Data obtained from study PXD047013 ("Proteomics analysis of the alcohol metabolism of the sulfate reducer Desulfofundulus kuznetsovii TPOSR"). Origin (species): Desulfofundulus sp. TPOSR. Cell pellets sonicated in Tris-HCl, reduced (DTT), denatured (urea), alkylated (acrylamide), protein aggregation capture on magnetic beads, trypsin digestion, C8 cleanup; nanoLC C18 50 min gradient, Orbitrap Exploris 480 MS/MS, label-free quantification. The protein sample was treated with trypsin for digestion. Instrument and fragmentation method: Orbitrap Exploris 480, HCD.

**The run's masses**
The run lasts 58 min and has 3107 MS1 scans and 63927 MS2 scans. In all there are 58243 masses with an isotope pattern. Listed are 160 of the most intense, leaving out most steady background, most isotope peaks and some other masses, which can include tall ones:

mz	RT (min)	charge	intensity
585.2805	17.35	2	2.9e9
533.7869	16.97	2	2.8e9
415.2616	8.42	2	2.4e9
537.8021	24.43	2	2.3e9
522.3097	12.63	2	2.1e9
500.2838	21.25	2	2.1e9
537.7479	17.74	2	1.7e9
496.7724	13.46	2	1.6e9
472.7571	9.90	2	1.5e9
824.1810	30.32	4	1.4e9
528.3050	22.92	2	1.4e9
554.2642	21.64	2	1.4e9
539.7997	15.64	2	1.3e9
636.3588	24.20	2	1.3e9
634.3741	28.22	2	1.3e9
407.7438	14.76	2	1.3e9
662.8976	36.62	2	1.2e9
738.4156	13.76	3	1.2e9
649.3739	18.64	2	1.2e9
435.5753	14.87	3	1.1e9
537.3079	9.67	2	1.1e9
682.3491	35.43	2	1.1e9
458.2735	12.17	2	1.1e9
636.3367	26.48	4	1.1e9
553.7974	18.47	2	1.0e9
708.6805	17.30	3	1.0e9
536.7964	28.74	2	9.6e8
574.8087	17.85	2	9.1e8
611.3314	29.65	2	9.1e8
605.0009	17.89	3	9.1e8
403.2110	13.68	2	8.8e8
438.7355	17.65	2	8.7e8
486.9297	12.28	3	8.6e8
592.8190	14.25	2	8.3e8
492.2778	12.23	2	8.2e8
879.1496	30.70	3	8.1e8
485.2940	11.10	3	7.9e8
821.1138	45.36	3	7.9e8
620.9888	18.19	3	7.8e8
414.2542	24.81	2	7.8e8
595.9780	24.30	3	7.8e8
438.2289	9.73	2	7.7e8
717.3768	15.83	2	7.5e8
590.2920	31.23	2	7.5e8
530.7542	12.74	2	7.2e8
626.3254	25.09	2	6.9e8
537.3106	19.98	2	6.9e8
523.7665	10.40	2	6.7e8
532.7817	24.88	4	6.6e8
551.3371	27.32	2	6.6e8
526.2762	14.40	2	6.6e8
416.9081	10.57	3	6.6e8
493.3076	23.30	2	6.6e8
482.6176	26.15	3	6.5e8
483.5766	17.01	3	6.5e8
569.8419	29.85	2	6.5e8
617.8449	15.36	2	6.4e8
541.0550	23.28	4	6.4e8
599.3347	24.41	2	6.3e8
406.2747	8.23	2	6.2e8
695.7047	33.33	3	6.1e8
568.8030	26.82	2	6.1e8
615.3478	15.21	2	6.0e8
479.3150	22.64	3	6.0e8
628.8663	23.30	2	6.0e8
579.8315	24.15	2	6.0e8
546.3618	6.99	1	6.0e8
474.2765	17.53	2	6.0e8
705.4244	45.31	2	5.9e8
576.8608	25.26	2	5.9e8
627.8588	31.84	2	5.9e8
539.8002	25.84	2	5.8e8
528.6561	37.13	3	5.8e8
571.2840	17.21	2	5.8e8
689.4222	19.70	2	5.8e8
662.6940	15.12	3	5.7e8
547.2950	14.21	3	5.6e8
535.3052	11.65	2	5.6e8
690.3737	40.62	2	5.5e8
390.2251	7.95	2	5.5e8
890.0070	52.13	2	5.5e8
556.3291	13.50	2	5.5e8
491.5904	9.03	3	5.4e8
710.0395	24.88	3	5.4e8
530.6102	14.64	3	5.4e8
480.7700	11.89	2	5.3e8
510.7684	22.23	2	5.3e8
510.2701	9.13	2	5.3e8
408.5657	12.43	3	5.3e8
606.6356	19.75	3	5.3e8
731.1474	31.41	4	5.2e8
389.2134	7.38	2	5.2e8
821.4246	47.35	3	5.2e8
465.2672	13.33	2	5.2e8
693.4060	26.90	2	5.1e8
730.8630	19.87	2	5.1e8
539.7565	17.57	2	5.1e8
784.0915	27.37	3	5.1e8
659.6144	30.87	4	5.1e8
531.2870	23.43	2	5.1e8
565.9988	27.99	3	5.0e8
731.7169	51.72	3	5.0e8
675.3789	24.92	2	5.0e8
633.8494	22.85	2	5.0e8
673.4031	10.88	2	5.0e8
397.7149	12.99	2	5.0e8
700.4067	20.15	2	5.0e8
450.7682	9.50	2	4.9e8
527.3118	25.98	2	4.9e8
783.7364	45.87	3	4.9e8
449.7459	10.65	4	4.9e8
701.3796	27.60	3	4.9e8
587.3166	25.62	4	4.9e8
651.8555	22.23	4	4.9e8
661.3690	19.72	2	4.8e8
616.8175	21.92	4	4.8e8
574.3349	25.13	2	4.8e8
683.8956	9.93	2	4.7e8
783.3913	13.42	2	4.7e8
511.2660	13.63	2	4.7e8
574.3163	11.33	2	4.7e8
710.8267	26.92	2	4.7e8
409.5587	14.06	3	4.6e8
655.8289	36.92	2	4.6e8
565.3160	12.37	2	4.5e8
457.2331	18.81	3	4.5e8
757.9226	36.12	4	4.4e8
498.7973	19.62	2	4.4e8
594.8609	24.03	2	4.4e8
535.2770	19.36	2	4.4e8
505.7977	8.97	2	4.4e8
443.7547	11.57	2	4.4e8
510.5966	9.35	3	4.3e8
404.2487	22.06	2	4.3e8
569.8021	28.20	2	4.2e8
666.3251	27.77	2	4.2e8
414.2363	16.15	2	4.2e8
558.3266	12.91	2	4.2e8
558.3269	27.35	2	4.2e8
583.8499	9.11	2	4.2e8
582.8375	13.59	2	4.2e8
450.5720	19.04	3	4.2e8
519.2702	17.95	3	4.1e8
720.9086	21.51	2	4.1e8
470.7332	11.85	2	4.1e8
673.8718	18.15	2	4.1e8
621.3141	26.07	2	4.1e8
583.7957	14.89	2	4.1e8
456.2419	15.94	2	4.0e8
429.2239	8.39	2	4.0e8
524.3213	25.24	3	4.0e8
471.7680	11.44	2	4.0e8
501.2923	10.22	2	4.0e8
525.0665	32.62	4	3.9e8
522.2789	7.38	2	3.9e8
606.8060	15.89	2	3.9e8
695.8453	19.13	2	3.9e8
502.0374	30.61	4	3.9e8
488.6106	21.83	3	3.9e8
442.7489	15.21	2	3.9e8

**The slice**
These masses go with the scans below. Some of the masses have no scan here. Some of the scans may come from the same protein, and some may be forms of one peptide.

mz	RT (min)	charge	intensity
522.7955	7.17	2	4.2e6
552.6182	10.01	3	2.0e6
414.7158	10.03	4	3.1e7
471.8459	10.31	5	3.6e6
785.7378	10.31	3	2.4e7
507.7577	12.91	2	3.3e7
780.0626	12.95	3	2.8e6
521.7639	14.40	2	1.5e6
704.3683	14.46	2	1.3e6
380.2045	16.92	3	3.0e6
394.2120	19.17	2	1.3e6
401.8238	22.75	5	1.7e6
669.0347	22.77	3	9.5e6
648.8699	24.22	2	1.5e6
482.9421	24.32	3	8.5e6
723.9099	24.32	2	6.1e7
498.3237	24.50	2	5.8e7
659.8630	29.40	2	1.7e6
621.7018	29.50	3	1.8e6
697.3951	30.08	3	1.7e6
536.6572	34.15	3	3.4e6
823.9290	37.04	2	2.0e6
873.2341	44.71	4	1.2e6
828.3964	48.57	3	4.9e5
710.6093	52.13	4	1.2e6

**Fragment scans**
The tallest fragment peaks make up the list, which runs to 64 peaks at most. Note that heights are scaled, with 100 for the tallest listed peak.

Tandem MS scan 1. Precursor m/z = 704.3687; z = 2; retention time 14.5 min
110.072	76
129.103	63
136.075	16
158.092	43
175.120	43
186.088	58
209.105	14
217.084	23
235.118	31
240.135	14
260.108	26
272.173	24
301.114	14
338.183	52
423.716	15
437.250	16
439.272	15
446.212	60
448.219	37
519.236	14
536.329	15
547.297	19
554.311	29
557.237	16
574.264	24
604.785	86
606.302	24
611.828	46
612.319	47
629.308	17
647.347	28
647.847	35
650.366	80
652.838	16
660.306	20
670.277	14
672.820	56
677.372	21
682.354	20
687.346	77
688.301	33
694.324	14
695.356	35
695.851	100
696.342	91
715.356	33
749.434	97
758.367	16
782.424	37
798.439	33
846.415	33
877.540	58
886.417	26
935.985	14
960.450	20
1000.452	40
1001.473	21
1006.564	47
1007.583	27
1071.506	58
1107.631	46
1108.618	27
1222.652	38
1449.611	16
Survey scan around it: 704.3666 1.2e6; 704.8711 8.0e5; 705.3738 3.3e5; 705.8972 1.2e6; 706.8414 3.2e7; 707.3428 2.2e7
Assignments: 175.12 -> y1 +R, 338.18 -> y2 +Y, 437.25 -> y3 +V, 536.33 -> y4 +V, 650.37 -> y5 +N, 749.43 -> y6 +V, 877.54 -> y7 +K, 439.27 -> y7++, 1006.56 -> y8 +E, 1107.63 -> y9 +T, 554.31 -> y9++, 1222.65 -> y10 +D, 611.83 -> y10++, 647.35 -> y11++ +A, 186.09 -> b2 +NA, 301.11 -> b3 +D, 758.37 -> b7, 158.09 -> a2, 695.36 -> precursor-H2O++, 695.85 -> precursor-NH3++, 136.08 -> immonium Y, 647.85 -> y11++ M+1
Top candidate: NADTEKVNVVYR
Certainty: secure, 99%
Other contenders: nothing close

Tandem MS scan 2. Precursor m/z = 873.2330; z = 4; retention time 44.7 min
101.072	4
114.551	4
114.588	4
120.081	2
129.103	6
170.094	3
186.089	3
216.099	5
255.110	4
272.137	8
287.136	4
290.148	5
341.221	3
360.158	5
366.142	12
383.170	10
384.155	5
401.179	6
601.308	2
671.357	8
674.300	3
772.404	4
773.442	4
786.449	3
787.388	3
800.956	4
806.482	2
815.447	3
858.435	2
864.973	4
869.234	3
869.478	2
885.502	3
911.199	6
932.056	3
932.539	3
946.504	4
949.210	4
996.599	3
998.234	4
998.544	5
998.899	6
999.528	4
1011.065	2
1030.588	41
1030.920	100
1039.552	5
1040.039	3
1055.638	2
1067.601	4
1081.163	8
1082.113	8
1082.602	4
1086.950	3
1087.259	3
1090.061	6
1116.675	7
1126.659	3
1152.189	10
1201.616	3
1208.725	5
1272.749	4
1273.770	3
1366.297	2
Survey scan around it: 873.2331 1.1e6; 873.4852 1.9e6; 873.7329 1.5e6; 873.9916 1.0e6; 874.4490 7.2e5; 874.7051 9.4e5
Assignments: 671.36 -> y6, 772.40 -> y7 +T, 885.50 -> y8 +L, 999.53 -> y10 +GG, 932.06 -> y18++, 1081.16 -> y21++ +GLK, 1116.68 -> y22++ +A, 1152.19 -> y23++ +A, 1208.73 -> y24++ +L, 1272.75 -> y25++ +Q, 949.21 -> y27+++ +DW, 998.23 -> y28+++ +F, 1030.59 -> y29+++ +P, 216.10 -> b3 +GGT, 401.18 -> b5 +GQ, 1086.95 -> b32+++, 255.11 -> b4-H2O, 383.17 -> b5-H2O, 384.16 -> b5-NH3, 186.09 -> int AGG, 287.14 -> int TGQ, 360.16 -> int PFD, 674.30 -> int PFDWQ, 101.07 -> immonium Q, 120.08 -> immonium F, 1030.92 -> y29+++ M+1
Top candidate: GGTGQPFDWQLAAGLKLSRPLILAGGLTPENVGR
Certainty: probable, 90%
Other contenders: nothing close

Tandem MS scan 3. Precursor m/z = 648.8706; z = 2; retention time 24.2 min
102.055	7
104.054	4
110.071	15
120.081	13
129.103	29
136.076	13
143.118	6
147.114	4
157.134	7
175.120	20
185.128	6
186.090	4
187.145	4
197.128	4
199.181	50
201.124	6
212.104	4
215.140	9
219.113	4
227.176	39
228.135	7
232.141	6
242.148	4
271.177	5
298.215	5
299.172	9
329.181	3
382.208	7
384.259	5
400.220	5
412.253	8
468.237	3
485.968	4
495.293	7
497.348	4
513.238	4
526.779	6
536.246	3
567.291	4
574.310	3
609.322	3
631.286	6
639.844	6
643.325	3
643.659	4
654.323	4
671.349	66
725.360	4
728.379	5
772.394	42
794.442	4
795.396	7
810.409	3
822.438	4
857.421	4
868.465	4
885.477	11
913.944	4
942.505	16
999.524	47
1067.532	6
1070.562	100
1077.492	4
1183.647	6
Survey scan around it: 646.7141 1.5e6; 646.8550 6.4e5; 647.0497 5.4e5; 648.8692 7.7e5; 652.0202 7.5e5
Relative to scan 2, this peptide measures about 2193.18 Da lighter. Recurring here: scan 2's y6, y7 and y10.
Assignments: 175.12 -> y1 +R, 232.14 -> y2 +G, 671.35 -> y6, 772.39 -> y7 +T, 885.48 -> y8 +L, 942.51 -> y9 +G, 999.52 -> y10 +G, 1070.56 -> y11 +A, 1183.65 -> y12 +L, 227.18 -> b2 +IL, 298.22 -> b3 +A, 412.25 -> b5 +GG, 654.32 -> y6-NH3, 868.47 -> y8-NH3, 526.78 -> y11-H2O++, 199.18 -> a2, 384.26 -> a5, 157.13 -> int LA-CO, 185.13 -> int LA, 186.09 -> int AGG, 187.15 -> int LT-CO, 197.13 -> int LT-H2O, 215.14 -> int LT, 228.14 -> int GGL, 242.15 -> int LAG, 299.17 -> int LAGG, 329.18 -> int GGLT, 102.06 -> immonium E
Top candidate: ILAGGLTPENVGR
Certainty: secure, 99%
Other contenders: nothing close

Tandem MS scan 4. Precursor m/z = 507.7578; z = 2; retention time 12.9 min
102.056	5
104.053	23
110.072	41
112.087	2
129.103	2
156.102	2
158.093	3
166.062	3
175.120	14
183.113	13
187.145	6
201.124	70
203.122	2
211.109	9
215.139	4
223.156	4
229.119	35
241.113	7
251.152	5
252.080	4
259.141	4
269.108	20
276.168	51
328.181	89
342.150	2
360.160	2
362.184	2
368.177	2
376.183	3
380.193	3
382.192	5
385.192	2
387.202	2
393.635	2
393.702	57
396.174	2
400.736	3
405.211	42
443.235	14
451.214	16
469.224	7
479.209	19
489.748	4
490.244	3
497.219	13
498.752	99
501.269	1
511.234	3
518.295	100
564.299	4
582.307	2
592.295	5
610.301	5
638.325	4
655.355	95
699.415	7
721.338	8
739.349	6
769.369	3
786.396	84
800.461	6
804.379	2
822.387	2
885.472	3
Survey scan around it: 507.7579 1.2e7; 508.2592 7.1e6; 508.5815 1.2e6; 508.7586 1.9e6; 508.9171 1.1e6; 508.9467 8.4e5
Assignments: 175.12 -> y1 +R, 276.17 -> y2 +T, 405.21 -> y3 +E, 518.30 -> y4 +I, 655.36 -> y5 +H, 328.18 -> y5++, 786.40 -> y6 +M, 393.70 -> y6++, 885.47 -> y7 +V, 443.24 -> y7++, 229.12 -> b2 +EV, 360.16 -> b3 +M, 497.22 -> b4 +H, 610.30 -> b5 +I, 739.35 -> b6 +E, 158.09 -> y1-NH3, 259.14 -> y2-NH3, 387.20 -> y3-H2O, 501.27 -> y4-NH3, 638.33 -> y5-NH3, 769.37 -> y6-NH3, 385.19 -> y6-NH3++, 211.11 -> b2-H2O, 342.15 -> b3-H2O, 479.21 -> b4-H2O, 592.30 -> b5-H2O, 721.34 -> b6-H2O, 822.39 -> b7-H2O, 102.06 -> a1, 201.12 -> a2, 469.22 -> a4, 582.31 -> a5, 498.75 -> precursor-H2O++, 223.16 -> int HI-CO, 241.11 -> int MH-CO, 251.15 -> int HI, 269.11 -> int MH, 362.18 -> int HIE-H2O, 368.18 -> int VMH, 380.19 -> int HIE, 382.19 -> int MHI, 511.23 -> int MHIE, 104.05 -> immonium M, 110.07 -> immonium H, 112.09 -> immonium R-NH3
Top candidate: EVMHIETR
Certainty: secure, 99%
Other contenders: nothing close

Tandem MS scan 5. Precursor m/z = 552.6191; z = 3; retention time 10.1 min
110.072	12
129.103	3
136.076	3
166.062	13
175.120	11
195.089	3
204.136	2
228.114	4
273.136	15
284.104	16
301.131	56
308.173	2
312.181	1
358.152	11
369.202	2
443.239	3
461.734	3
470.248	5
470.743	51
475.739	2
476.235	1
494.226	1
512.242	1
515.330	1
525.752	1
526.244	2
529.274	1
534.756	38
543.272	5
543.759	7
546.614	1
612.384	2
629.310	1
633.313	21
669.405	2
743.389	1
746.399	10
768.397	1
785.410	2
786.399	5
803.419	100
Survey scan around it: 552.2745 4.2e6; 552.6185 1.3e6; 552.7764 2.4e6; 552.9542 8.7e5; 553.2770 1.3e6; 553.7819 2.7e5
Assignments: 175.12 -> y1 +R, 515.33 -> y4 +QIV, 612.38 -> y5 +P, 669.41 -> y6 +G, 494.23 -> b9++, 546.61 -> precursor-H2O+++
Top candidate: AGDNKKEEDGPQIVR
Certainty: probable, 90%
Other contenders: nothing close
Probably co-isolated: YHGIYTGHR (2+, m/z 552.27): 301.13 -> b2, 312.18 -> y2, 358.15 -> b3, 369.20 -> y3, 470.25 -> y4, 633.31 -> y5, 746.40 -> y6, 803.42 -> y7

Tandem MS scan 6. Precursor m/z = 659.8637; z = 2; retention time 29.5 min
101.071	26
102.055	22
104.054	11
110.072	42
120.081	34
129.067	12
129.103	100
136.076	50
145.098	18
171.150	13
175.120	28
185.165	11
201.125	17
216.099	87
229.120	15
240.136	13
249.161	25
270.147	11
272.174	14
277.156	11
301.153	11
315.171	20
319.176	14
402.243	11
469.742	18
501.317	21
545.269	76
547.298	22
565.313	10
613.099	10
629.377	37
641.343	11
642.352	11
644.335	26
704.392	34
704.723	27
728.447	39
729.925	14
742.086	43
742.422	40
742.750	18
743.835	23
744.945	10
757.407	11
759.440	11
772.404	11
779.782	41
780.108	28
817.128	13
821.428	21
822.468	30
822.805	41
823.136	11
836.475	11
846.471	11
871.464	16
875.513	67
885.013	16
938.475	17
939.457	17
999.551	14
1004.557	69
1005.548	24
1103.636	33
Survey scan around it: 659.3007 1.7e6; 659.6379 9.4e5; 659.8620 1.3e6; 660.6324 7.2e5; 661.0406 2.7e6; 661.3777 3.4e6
Assignments: 175.12 -> y1 +R, 402.24 -> y3 +LN, 501.32 -> y4 +V, 629.38 -> y5 +Q, 728.45 -> y6 +V, 875.51 -> y7 +F, 1004.56 -> y8 +E, 1103.64 -> y9 +V, 216.10 -> b2 +TN, 315.17 -> b3 +V, 101.07 -> immonium Q, 102.06 -> immonium E, 120.08 -> immonium F
Top candidate: TNVEFVQVLNR
Certainty: secure, 99%
Other contenders: nothing close

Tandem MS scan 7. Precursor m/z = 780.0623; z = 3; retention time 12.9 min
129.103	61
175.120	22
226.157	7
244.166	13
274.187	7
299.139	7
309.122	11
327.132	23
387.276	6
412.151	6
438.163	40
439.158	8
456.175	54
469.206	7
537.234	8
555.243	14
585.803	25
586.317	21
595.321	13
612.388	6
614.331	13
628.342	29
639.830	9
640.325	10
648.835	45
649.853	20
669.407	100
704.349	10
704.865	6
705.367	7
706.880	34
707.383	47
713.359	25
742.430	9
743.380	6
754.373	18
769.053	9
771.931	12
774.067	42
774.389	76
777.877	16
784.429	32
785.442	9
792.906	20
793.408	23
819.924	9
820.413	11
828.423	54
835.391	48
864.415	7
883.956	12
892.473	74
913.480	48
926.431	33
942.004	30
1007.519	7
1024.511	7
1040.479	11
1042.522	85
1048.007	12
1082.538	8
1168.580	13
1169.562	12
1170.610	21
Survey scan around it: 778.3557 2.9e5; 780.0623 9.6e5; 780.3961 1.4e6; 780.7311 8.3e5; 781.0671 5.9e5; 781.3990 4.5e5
Compared with scan 5, this peptide measures about 682.33 Da heavier. The peaks in common include that scan's y1, y5 and y6. Shifted by that mass, divided by the ion's charge: scan 5's b9++ to 835.39 (b15++ here).
Assignments: 175.12 -> y1 +R, 274.19 -> y2 +V, 387.28 -> y3 +I, 612.39 -> y5 +PQ, 669.41 -> y6 +G, 784.43 -> y7 +D, 913.48 -> y8 +E, 1042.52 -> y9 +E, 1170.61 -> y10 +K, 585.80 -> y10++, 649.85 -> y11++ +K, 706.88 -> y12++ +N, 792.91 -> y14++ +GD, 828.42 -> y15++ +A, 892.47 -> y16++ +K, 942.00 -> y17++ +V, 327.13 -> b3 +(pyro)-QNT, 456.18 -> b4 +E, 555.24 -> b5 +V, 754.37 -> b7 +KA, 926.43 -> b9 +GD, 1040.48 -> b10 +N, 1168.58 -> b11 +K, 648.84 -> b12++ +K, 713.36 -> b13++ +E, 777.88 -> b14++ +E, 835.39 -> b15++ +D, 1082.54 -> b20++, 1024.51 -> y9-H2O, 819.92 -> y15-NH3++, 883.96 -> y16-NH3++, 309.12 -> b3-H2O, 438.16 -> b4-H2O, 537.23 -> b5-H2O, 639.83 -> b12-H2O++, 640.33 -> b12-NH3++, 704.35 -> b13-H2O++, 299.14 -> a3, 774.07 -> precursor-H2O+++, 774.39 -> precursor-NH3+++, 707.38 -> y12++ M+1, 793.41 -> y14++ M+1
Top candidate: (pyro)-QNTEVKAGDNKKEEDGPQIVR
Certainty: secure, 99%
Other contenders: nothing close

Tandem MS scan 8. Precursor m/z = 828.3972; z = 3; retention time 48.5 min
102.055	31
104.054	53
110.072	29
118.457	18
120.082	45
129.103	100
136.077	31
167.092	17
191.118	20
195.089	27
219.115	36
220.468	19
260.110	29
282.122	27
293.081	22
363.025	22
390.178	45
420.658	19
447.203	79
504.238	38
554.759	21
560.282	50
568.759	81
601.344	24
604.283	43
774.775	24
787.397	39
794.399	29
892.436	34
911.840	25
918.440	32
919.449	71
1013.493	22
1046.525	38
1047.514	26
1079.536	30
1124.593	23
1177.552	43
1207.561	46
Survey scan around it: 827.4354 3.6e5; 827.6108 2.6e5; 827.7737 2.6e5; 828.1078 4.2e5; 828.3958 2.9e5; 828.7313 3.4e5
Assignments: 390.18 -> y3 +HSF, 447.20 -> y4 +G, 560.28 -> y5 +L, 787.40 -> y7 +NL, 918.44 -> y8 +M, 1046.53 -> y9 +Q, 1177.55 -> y10 +M, 219.12 -> b2 +FA, 892.44 -> b8, 504.24 -> b9++ +D, 568.76 -> b10++ +E, 1207.56 -> b11 +A, 604.28 -> b11++, 1047.51 -> b19++, 191.12 -> a2, 167.09 -> int GH-CO, 195.09 -> int GH, 282.12 -> int GHS, 102.06 -> immonium E, 104.05 -> immonium M, 110.07 -> immonium H, 120.08 -> immonium F
Top candidate: FAMKPMSVDEAVMQMNLLGHSF
Certainty: secure, 99%
Other contenders: nothing close

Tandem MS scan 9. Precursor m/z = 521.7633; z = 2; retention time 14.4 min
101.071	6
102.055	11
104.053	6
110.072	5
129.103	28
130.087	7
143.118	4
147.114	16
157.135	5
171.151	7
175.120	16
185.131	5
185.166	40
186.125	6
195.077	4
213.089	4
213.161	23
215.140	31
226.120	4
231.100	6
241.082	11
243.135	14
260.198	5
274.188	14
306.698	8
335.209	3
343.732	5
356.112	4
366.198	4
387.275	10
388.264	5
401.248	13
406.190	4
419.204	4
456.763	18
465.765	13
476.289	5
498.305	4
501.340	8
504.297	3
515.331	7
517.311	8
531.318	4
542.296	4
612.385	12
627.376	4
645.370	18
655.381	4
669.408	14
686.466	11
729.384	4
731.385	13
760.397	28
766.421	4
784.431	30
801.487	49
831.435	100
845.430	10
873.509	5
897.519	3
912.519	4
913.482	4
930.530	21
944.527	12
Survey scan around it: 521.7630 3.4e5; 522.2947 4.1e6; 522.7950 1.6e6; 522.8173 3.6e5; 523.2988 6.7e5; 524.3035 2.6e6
Against scan 5, this peptide measures about 613.32 Da lighter. Recurring here: scan 5's y1, y4, y5 and y6.
Assignments: 175.12 -> y1 +R, 274.19 -> y2 +V, 387.28 -> y3 +I, 515.33 -> y4 +Q, 612.39 -> y5 +P, 306.70 -> y5++, 669.41 -> y6 +G, 335.21 -> y6++, 784.43 -> y7 +D, 913.48 -> y8 +E, 498.31 -> y4-NH3, 766.42 -> y7-H2O, 241.08 -> b2-H2O, 356.11 -> b3-H2O, 102.06 -> a1, 231.10 -> a2, 101.07 -> immonium Q
Top candidate: EEDGPQIVR
Certainty: secure, 99%
Other contenders: nothing close
Probably co-isolated: VLADQTQIR (2+, m/z 522.30): 213.16 -> b2, 517.31 -> y4, 645.37 -> y5, 760.40 -> y6, 831.44 -> y7, 944.53 -> y8

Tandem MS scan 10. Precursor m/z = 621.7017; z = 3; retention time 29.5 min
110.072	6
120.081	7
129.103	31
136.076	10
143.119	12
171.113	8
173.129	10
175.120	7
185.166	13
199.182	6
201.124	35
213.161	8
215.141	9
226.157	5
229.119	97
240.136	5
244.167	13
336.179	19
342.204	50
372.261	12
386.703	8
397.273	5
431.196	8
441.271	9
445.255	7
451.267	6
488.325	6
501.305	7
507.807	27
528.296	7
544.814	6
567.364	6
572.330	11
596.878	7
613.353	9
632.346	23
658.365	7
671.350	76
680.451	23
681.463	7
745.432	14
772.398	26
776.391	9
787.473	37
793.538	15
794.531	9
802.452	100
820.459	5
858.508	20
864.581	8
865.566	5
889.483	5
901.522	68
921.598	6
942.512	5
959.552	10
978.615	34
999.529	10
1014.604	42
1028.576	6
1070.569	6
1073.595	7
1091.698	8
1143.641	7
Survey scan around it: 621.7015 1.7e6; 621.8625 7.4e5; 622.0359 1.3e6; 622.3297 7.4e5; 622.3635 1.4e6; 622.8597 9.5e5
Compared with scan 3, the neutral mass is about 566.36 Da heavier. Shared peaks include that scan's y1, y6, y7, y9, y10 and y11. Moved by the same mass: that scan's b2 to 793.54 (b7 here), b3 to 864.58 (b8 here), b5 to 978.62 (b10 here).
Assignments: 175.12 -> y1 +R, 445.26 -> y4 +NVG, 671.35 -> y6 +PE, 336.18 -> y6++, 772.40 -> y7 +T, 386.70 -> y7++, 942.51 -> y9 +GL, 999.53 -> y10 +G, 1070.57 -> y11 +A, 201.12 -> b2 +LS, 567.36 -> b5 +RPL, 680.45 -> b6 +I, 793.54 -> b7 +L, 397.27 -> b7++, 864.58 -> b8 +A, 921.60 -> b9 +G, 978.62 -> b10 +G, 1091.70 -> b11 +L, 596.88 -> b12++ +T, 745.43 -> y15-NH3++, 173.13 -> a2
Top candidate: LSRPLILAGGLTPENVGR
Certainty: secure, 99%
Other contenders: nothing close

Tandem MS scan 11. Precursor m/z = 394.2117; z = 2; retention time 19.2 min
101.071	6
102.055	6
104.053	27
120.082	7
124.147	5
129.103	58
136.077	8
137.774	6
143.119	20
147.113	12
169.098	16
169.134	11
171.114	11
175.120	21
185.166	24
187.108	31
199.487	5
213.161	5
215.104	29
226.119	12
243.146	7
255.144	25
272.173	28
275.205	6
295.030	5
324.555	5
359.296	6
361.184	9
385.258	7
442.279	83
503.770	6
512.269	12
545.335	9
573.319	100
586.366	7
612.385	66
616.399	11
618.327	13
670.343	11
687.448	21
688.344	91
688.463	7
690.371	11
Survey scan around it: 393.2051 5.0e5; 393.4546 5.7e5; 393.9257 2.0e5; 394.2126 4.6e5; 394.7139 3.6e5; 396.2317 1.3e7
Assignments: 175.12 -> y1 +R, 272.17 -> y2 +P, 385.26 -> y3 +I, 442.28 -> y4 +G, 573.32 -> y5 +M, 688.34 -> y6 +D, 215.10 -> b2 +VD, 255.14 -> y2-NH3, 670.34 -> y6-H2O, 187.11 -> a2, 143.12 -> int GI-CO, 171.11 -> int GI, 104.05 -> immonium M
Top candidate: VDMGIPR
Certainty: secure, 99%
Other contenders: nothing close

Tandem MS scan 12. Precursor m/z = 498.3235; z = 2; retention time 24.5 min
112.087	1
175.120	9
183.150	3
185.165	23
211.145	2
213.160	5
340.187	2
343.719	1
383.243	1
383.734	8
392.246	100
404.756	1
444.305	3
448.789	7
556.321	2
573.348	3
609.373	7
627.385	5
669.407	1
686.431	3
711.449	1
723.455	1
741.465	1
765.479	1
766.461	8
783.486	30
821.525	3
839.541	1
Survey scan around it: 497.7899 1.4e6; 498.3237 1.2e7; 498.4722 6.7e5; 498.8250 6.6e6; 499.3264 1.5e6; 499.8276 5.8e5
Assignments: 175.12 -> y1 +R, 444.31 -> y3 +LR, 573.35 -> y4 +E, 686.43 -> y5 +I, 343.72 -> y5++, 783.49 -> y6 +P, 392.25 -> y6++, 448.79 -> y7++ +I, 213.16 -> b2 +VI, 821.53 -> b7, 556.32 -> y4-NH3, 669.41 -> y5-NH3, 765.48 -> y6-H2O, 766.46 -> y6-NH3, 383.24 -> y6-H2O++, 383.73 -> y6-NH3++, 185.17 -> a2, 183.15 -> int IP-CO, 211.15 -> int IP, 340.19 -> int PIE, 609.37 -> int PIELR, 112.09 -> immonium R-NH3
Top candidate: VIPIELRR
Certainty: secure, 99%
Other contenders: nothing close

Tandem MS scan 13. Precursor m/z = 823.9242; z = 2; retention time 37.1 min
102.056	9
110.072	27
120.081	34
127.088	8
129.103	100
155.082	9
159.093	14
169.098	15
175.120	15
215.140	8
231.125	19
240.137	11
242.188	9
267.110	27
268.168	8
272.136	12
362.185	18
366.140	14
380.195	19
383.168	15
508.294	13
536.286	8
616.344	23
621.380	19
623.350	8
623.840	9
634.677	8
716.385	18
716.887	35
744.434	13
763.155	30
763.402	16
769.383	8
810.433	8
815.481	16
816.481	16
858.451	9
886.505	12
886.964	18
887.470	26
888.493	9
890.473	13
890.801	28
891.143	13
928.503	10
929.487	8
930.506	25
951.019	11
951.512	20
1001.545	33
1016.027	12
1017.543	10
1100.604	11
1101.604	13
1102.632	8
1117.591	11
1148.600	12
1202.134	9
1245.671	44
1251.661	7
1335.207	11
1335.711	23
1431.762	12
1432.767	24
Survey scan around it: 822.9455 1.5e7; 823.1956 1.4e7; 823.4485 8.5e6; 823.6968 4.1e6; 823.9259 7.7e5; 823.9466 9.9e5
Assignments: 886.51 -> y8, 1001.55 -> y9 +D, 1148.60 -> y10 +F, 1245.67 -> y11 +P, 129.10 -> y1-H2O, 242.19 -> y2-H2O, 383.17 -> b5-H2O, 120.08 -> immonium F, 159.09 -> immonium W
Top candidate: GGTGQPFDWQLAAGLK with an M+1 precursor
Certainty: probable, 90%
Other contenders: nothing close

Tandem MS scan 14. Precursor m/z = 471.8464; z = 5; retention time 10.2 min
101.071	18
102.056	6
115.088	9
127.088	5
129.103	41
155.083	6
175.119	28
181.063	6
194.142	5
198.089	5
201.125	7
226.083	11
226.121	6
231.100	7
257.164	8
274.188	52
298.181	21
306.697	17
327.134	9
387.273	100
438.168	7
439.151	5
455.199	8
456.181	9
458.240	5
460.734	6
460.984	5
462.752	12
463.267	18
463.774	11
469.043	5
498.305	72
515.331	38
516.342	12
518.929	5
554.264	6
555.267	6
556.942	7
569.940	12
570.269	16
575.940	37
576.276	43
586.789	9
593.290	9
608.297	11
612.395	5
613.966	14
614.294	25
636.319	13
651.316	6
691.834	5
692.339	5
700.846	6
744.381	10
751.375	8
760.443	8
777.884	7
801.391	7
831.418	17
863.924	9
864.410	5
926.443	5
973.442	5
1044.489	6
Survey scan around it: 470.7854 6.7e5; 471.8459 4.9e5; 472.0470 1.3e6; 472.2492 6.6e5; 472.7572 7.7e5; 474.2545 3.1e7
Relative to scan 7, this peptide measures about 17.03 Da heavier. Recurring here: that scan's y1, y2 and y3.
Assignments: 175.12 -> y1 +R, 274.19 -> y2 +V, 387.27 -> y3 +I, 194.14 -> y3++, 515.33 -> y4 +Q, 306.70 -> y5++ +P, 593.29 -> b11++, 614.29 -> b17+++, 257.16 -> y2-NH3, 498.31 -> y4-NH3, 298.18 -> y5-NH3++, 226.08 -> b2-NH3, 327.13 -> b3-NH3, 456.18 -> b4-NH3, 554.26 -> b5-H2O, 777.88 -> b14-NH3++, 101.07 -> a1, 127.09 -> int GP-CO, 155.08 -> int GP, 226.12 -> int PQ, 231.10 -> int TE, 102.06 -> immonium E
Top candidate: QNTEVKAGDNKKEEDGPQIVR
Certainty: probable, 90%
Other contenders: nothing close

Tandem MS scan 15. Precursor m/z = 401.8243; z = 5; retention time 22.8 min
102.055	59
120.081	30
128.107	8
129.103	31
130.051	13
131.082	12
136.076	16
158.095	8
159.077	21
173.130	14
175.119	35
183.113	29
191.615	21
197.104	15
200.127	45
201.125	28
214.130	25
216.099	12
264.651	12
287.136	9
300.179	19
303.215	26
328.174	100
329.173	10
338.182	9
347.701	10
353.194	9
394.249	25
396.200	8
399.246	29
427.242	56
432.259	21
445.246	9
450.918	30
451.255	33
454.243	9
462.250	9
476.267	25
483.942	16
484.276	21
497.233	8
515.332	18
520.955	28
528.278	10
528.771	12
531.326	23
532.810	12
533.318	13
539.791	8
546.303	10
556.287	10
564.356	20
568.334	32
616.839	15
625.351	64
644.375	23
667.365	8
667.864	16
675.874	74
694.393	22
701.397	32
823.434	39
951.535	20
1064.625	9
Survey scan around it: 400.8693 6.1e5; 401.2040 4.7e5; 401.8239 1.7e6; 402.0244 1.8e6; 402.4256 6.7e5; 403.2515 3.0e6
Assignments: 175.12 -> y1 +R, 303.22 -> y2 +K, 432.26 -> y3 +E, 531.33 -> y4 +V, 694.39 -> y5 +Y, 347.70 -> y5++, 823.43 -> y6 +E, 951.54 -> y7 +K, 476.27 -> y7++, 1064.63 -> y8 +L, 532.81 -> y8++, 568.33 -> y9++ +A, 625.35 -> y10++ +N, 675.87 -> y11++ +T, 450.92 -> y11+++, 483.94 -> y12+++ +V, 214.13 -> b2 +GR, 328.17 -> b3 +N, 427.24 -> b4 +V, 556.29 -> b5 +E, 158.10 -> y1-NH3, 616.84 -> y10-NH3++, 667.37 -> y11-NH3++, 197.10 -> b2-NH3, 300.18 -> a3, 399.25 -> a4, 173.13 -> int VT-CO, 183.11 -> int VT-H2O, 201.13 -> int VT, 216.10 -> int TN, 287.14 -> int TNA, 102.06 -> immonium E, 136.08 -> immonium Y, 451.26 -> y11+++ M+1, 484.28 -> y12+++ M+1
Top candidate: GRNVEVTNALKEYVEKR
Certainty: secure, 99%
Other contenders: nothing close

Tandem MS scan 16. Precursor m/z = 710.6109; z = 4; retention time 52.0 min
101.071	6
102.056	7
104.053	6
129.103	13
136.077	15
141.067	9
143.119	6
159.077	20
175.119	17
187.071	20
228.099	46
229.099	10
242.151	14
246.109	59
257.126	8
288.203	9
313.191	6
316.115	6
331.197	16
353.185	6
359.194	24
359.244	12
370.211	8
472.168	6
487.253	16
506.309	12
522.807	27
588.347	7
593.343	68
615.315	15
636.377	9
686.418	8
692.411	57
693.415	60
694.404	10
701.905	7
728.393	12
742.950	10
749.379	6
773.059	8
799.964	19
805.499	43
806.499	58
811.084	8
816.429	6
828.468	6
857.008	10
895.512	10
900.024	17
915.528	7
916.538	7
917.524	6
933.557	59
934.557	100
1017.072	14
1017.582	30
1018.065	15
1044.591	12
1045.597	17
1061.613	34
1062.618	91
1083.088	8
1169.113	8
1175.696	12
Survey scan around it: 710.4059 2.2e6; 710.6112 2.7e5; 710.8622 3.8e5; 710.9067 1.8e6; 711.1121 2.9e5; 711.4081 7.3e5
Assignments: 175.12 -> y1 +R, 915.53 -> y7, 636.38 -> y10++ +VEK, 799.96 -> y13++ +DLV, 900.02 -> y15++ +SI, 1017.07 -> y17++ +YA, 187.07 -> b2 +GE, 316.12 -> b3 +E, 159.08 -> a2, 101.07 -> immonium Q, 102.06 -> immonium E, 104.05 -> immonium M, 136.08 -> immonium Y, 916.54 -> y7 M+1, 1017.58 -> y17++ M+1
Top candidate: GEESTGDMYASIDLVVEKLE(me)KQVER
Certainty: outside chance, 15%
Other contenders: GEESTGDMYASIDLVVEKLEKQVE(me)R, outside chance, 15%; GEESTGDMYASIDLVVEKLEK(me)QVER, outside chance, 10%
Localization is not certain.

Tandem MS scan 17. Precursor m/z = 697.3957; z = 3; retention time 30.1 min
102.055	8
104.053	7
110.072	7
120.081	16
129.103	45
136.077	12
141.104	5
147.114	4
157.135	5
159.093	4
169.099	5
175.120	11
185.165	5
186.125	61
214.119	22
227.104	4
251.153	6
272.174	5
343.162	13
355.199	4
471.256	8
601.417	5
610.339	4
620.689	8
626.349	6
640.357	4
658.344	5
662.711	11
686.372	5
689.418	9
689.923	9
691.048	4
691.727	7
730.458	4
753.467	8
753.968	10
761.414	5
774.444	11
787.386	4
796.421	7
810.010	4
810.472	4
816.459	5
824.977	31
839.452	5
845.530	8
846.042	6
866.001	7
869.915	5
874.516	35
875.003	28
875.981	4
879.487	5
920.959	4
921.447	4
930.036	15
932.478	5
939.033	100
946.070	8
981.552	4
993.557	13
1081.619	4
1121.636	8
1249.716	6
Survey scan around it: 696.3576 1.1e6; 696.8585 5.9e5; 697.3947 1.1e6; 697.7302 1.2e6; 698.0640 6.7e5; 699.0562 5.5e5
Assignments: 147.11 -> y1 +K, 601.42 -> y5, 730.46 -> y6 +E, 1121.64 -> y9 +EYV, 824.98 -> y14++, 874.52 -> y15++ +V, 939.03 -> y16++ +E, 214.12 -> b2 +NV, 343.16 -> b3 +E, 129.10 -> y1-H2O, 816.46 -> y14-NH3++, 866.00 -> y15-NH3++, 186.13 -> a2, 102.06 -> immonium E, 136.08 -> immonium Y
Top candidate: NVEVTNALKEYVEKRLGK
Certainty: secure, 99%
Other contenders: nothing close

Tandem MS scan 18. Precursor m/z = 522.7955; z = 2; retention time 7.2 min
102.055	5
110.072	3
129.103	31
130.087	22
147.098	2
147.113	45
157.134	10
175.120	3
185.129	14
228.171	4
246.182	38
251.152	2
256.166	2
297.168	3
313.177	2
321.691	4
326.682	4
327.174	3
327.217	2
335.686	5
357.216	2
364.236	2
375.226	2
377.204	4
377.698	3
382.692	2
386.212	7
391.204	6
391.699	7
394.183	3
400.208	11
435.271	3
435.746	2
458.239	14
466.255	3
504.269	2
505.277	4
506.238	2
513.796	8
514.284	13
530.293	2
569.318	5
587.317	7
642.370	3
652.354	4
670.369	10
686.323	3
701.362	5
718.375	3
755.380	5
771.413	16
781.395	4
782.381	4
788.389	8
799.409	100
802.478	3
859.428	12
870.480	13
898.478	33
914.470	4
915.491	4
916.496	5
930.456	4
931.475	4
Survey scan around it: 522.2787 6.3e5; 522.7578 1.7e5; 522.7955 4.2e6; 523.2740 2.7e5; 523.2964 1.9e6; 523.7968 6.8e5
Assignments: 147.11 -> y1 +K, 246.18 -> y2 +V, 375.23 -> y3 +E, 718.38 -> y6 +QNT, 466.26 -> y8++ +GR, 327.22 -> b3 +LGR, 569.32 -> b5 +QN, 670.37 -> b6 +T, 335.69 -> b6++, 799.41 -> b7 +E, 400.21 -> b7++, 898.48 -> b8 +V, 129.10 -> y1-H2O, 130.09 -> y1-NH3, 228.17 -> y2-H2O, 357.22 -> y3-H2O, 914.47 -> y8-NH3, 652.35 -> b6-H2O, 326.68 -> b6-H2O++, 327.17 -> b6-NH3++, 781.40 -> b7-H2O, 782.38 -> b7-NH3, 391.20 -> b7-H2O++, 391.70 -> b7-NH3++, 642.37 -> a6, 771.41 -> a7, 870.48 -> a8, 513.80 -> precursor-H2O++, 514.28 -> precursor-NH3++, 102.06 -> immonium E
Top candidate: LGRQNTEVK
Certainty: secure, 99%
Other contenders: nothing close
Probably co-isolated: LAASNGPTQGK (2+, m/z 522.28): 185.13 -> b2, 256.17 -> b3, 530.29 -> y5, 587.32 -> y6, 701.36 -> y7, 788.39 -> y8, 859.43 -> y9

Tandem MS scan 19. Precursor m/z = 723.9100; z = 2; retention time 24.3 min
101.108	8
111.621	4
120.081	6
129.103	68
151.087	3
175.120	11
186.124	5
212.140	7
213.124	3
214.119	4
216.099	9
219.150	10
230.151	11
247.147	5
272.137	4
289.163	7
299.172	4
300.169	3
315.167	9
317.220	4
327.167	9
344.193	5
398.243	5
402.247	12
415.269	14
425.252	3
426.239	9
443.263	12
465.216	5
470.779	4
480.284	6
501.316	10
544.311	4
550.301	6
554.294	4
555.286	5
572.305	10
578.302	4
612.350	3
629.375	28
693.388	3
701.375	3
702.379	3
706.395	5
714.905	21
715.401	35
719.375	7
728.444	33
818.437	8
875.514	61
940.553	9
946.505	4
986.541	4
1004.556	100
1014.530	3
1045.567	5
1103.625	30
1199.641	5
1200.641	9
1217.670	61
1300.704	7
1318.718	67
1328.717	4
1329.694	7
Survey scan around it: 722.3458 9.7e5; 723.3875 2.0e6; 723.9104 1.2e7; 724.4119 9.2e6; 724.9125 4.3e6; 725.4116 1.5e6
Relative to scan 6, this peptide measures about 128.09 Da heavier. The peaks in common include that scan's y1, y3, y4, y5, y6, y7, y8 and y9. Moved by the same mass: that scan's b2 to 344.19 (b3 here), b3 to 443.26 (b4 here).
Assignments: 175.12 -> y1 +R, 289.16 -> y2 +N, 402.25 -> y3 +L, 501.32 -> y4 +V, 629.38 -> y5 +Q, 728.44 -> y6 +V, 875.51 -> y7 +F, 1004.56 -> y8 +E, 1103.63 -> y9 +V, 1217.67 -> y10 +N, 1318.72 -> y11 +T, 230.15 -> b2 +KT, 344.19 -> b3 +N, 443.26 -> b4 +V, 572.31 -> b5 +E, 719.38 -> b6 +F, 818.44 -> b7 +V, 946.51 -> b8 +Q, 1045.57 -> b9 +V, 272.14 -> y2-NH3, 612.35 -> y5-NH3, 986.54 -> y8-H2O, 1200.64 -> y10-NH3, 1300.70 -> y11-H2O, 212.14 -> b2-H2O, 213.12 -> b2-NH3, 327.17 -> b3-NH3, 425.25 -> b4-H2O, 426.24 -> b4-NH3, 554.29 -> b5-H2O, 101.11 -> a1, 415.27 -> a4, 544.31 -> a5, 714.91 -> precursor-H2O++, 715.40 -> precursor-NH3++, 186.12 -> int NV-CO, 214.12 -> int NV, 216.10 -> int TN, 219.15 -> int FV-CO, 247.15 -> int FV, 315.17 -> int TNV, 120.08 -> immonium F
Top candidate: KTNVEFVQVLNR
Certainty: secure, 99%
Other contenders: nothing close

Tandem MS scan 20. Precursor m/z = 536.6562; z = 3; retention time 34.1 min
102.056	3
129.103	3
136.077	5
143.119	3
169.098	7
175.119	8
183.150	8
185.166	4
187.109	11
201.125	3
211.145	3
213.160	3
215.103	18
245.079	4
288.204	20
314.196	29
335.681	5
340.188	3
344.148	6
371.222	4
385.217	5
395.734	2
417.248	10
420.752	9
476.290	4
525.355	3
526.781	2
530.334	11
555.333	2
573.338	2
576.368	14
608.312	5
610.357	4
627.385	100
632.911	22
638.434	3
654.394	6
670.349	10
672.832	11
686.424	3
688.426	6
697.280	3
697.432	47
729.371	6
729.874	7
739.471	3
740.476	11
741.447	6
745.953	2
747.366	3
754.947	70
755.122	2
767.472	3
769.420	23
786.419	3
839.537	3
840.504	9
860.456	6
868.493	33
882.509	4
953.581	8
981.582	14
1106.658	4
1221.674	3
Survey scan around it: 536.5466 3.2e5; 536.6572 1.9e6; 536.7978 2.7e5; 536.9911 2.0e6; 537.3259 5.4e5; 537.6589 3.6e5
Assignments: 175.12 -> y1 +R, 288.20 -> y2 +L, 417.25 -> y3 +E, 530.33 -> y4 +I, 627.39 -> y5 +P, 314.20 -> y5++, 740.48 -> y6 +I, 839.54 -> y7 +V, 576.37 -> y10++ +GRV, 632.91 -> y11++ +L, 697.43 -> y12++ +E, 754.95 -> y13++ +D, 215.10 -> b2 +VD, 344.15 -> b3 +E, 670.35 -> b6 +LGR, 335.68 -> b6++, 769.42 -> b7 +V, 385.22 -> b7++, 868.49 -> b8 +V, 981.58 -> b9 +I, 610.36 -> y5-NH3, 688.43 -> y12-H2O++, 187.11 -> a2, 953.58 -> a9, 183.15 -> int IP-CO, 185.17 -> int VI-CO, 211.15 -> int IP, 213.16 -> int VI, 245.08 -> int DE, 340.19 -> int PIE, 102.06 -> immonium E
Top candidate: VDELGRVVIPIELR
Certainty: secure, 99%
Other contenders: nothing close

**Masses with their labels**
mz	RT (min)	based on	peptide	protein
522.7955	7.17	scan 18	LGRQNTEVK	hpf
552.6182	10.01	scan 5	AGDNKKEEDGPQIVR	hpf
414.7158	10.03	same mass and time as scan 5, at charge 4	AGDNKKEEDGPQIVR	hpf
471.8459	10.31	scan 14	QNTEVKAGDNKKEEDGPQIVR	hpf
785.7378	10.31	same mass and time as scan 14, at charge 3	QNTEVKAGDNKKEEDGPQIVR	hpf
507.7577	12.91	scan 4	EVMHIETR	dapF
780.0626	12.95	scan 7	(pyro)-QNTEVKAGDNKKEEDGPQIVR	hpf
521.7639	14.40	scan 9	EEDGPQIVR	hpf
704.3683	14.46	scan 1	NADTEKVNVVYR	hpf
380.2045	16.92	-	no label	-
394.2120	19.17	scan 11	VDMGIPR	dapF
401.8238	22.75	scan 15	GRNVEVTNALKEYVEKR	hpf
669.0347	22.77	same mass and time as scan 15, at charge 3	GRNVEVTNALKEYVEKR	hpf
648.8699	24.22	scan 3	ILAGGLTPENVGR	trpF
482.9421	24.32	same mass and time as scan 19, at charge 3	KTNVEFVQVLNR	dapF
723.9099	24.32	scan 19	KTNVEFVQVLNR	dapF
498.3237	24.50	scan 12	VIPIELRR	Transcriptional pleiotropic regulator of transition state genes (A0A1M6HUV3)
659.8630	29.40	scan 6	TNVEFVQVLNR	dapF
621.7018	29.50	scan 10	LSRPLILAGGLTPENVGR	trpF
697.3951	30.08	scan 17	NVEVTNALKEYVEKRLGK	hpf
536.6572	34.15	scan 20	VDELGRVVIPIELR	Transcriptional pleiotropic regulator of transition state genes (A0A1M6HUV3)
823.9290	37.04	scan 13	GGTGQPFDWQLAAGLK with an M+1 precursor	trpF
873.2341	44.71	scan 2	GGTGQPFDWQLAAGLKLSRPLILAGGLTPENVGR	trpF
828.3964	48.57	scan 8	FAMKPMSVDEAVMQMNLLGHSF	hpf
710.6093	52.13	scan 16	GEESTGDMYASIDLVVEKLE(me)KQVER (only a guess)	a variant or close relative of hpf, if the peptide is right

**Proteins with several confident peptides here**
- Scans 1, 5, 7, 8, 9, 14, 15, 17 and 18: 8 peptides of Ribosome hibernation promoting factor (hpf, A0A1M6BYM2, Desulfofundulus thermosubterraneus). These scans cover residues 7-26, 96-119, 123-144 and 149-160 of its 173 residues. Scan 16 may belong here too.
- Scans 2, 3, 10 and 13: 4 peptides of N-(5'-phosphoribosyl)anthranilate isomerase (trpF, A0A1M6HGQ9, Desulfofundulus thermosubterraneus). These scans cover residues 131-164 of its 204 residues.
- Scans 4, 6, 11 and 19: 4 peptides of Diaminopimelate epimerase (dapF, A0A1M6BQT5, Desulfofundulus thermosubterraneus). These scans cover residues 94-101, 121-127 and 194-205 of its 280 residues.
- Scans 12 and 20: 2 peptides of Transcriptional pleiotropic regulator of transition state genes (SAMN02745219_02111, A0A1M6HUV3, Desulfofundulus thermosubterraneus). These scans cover residues 10-24 of its 84 residues.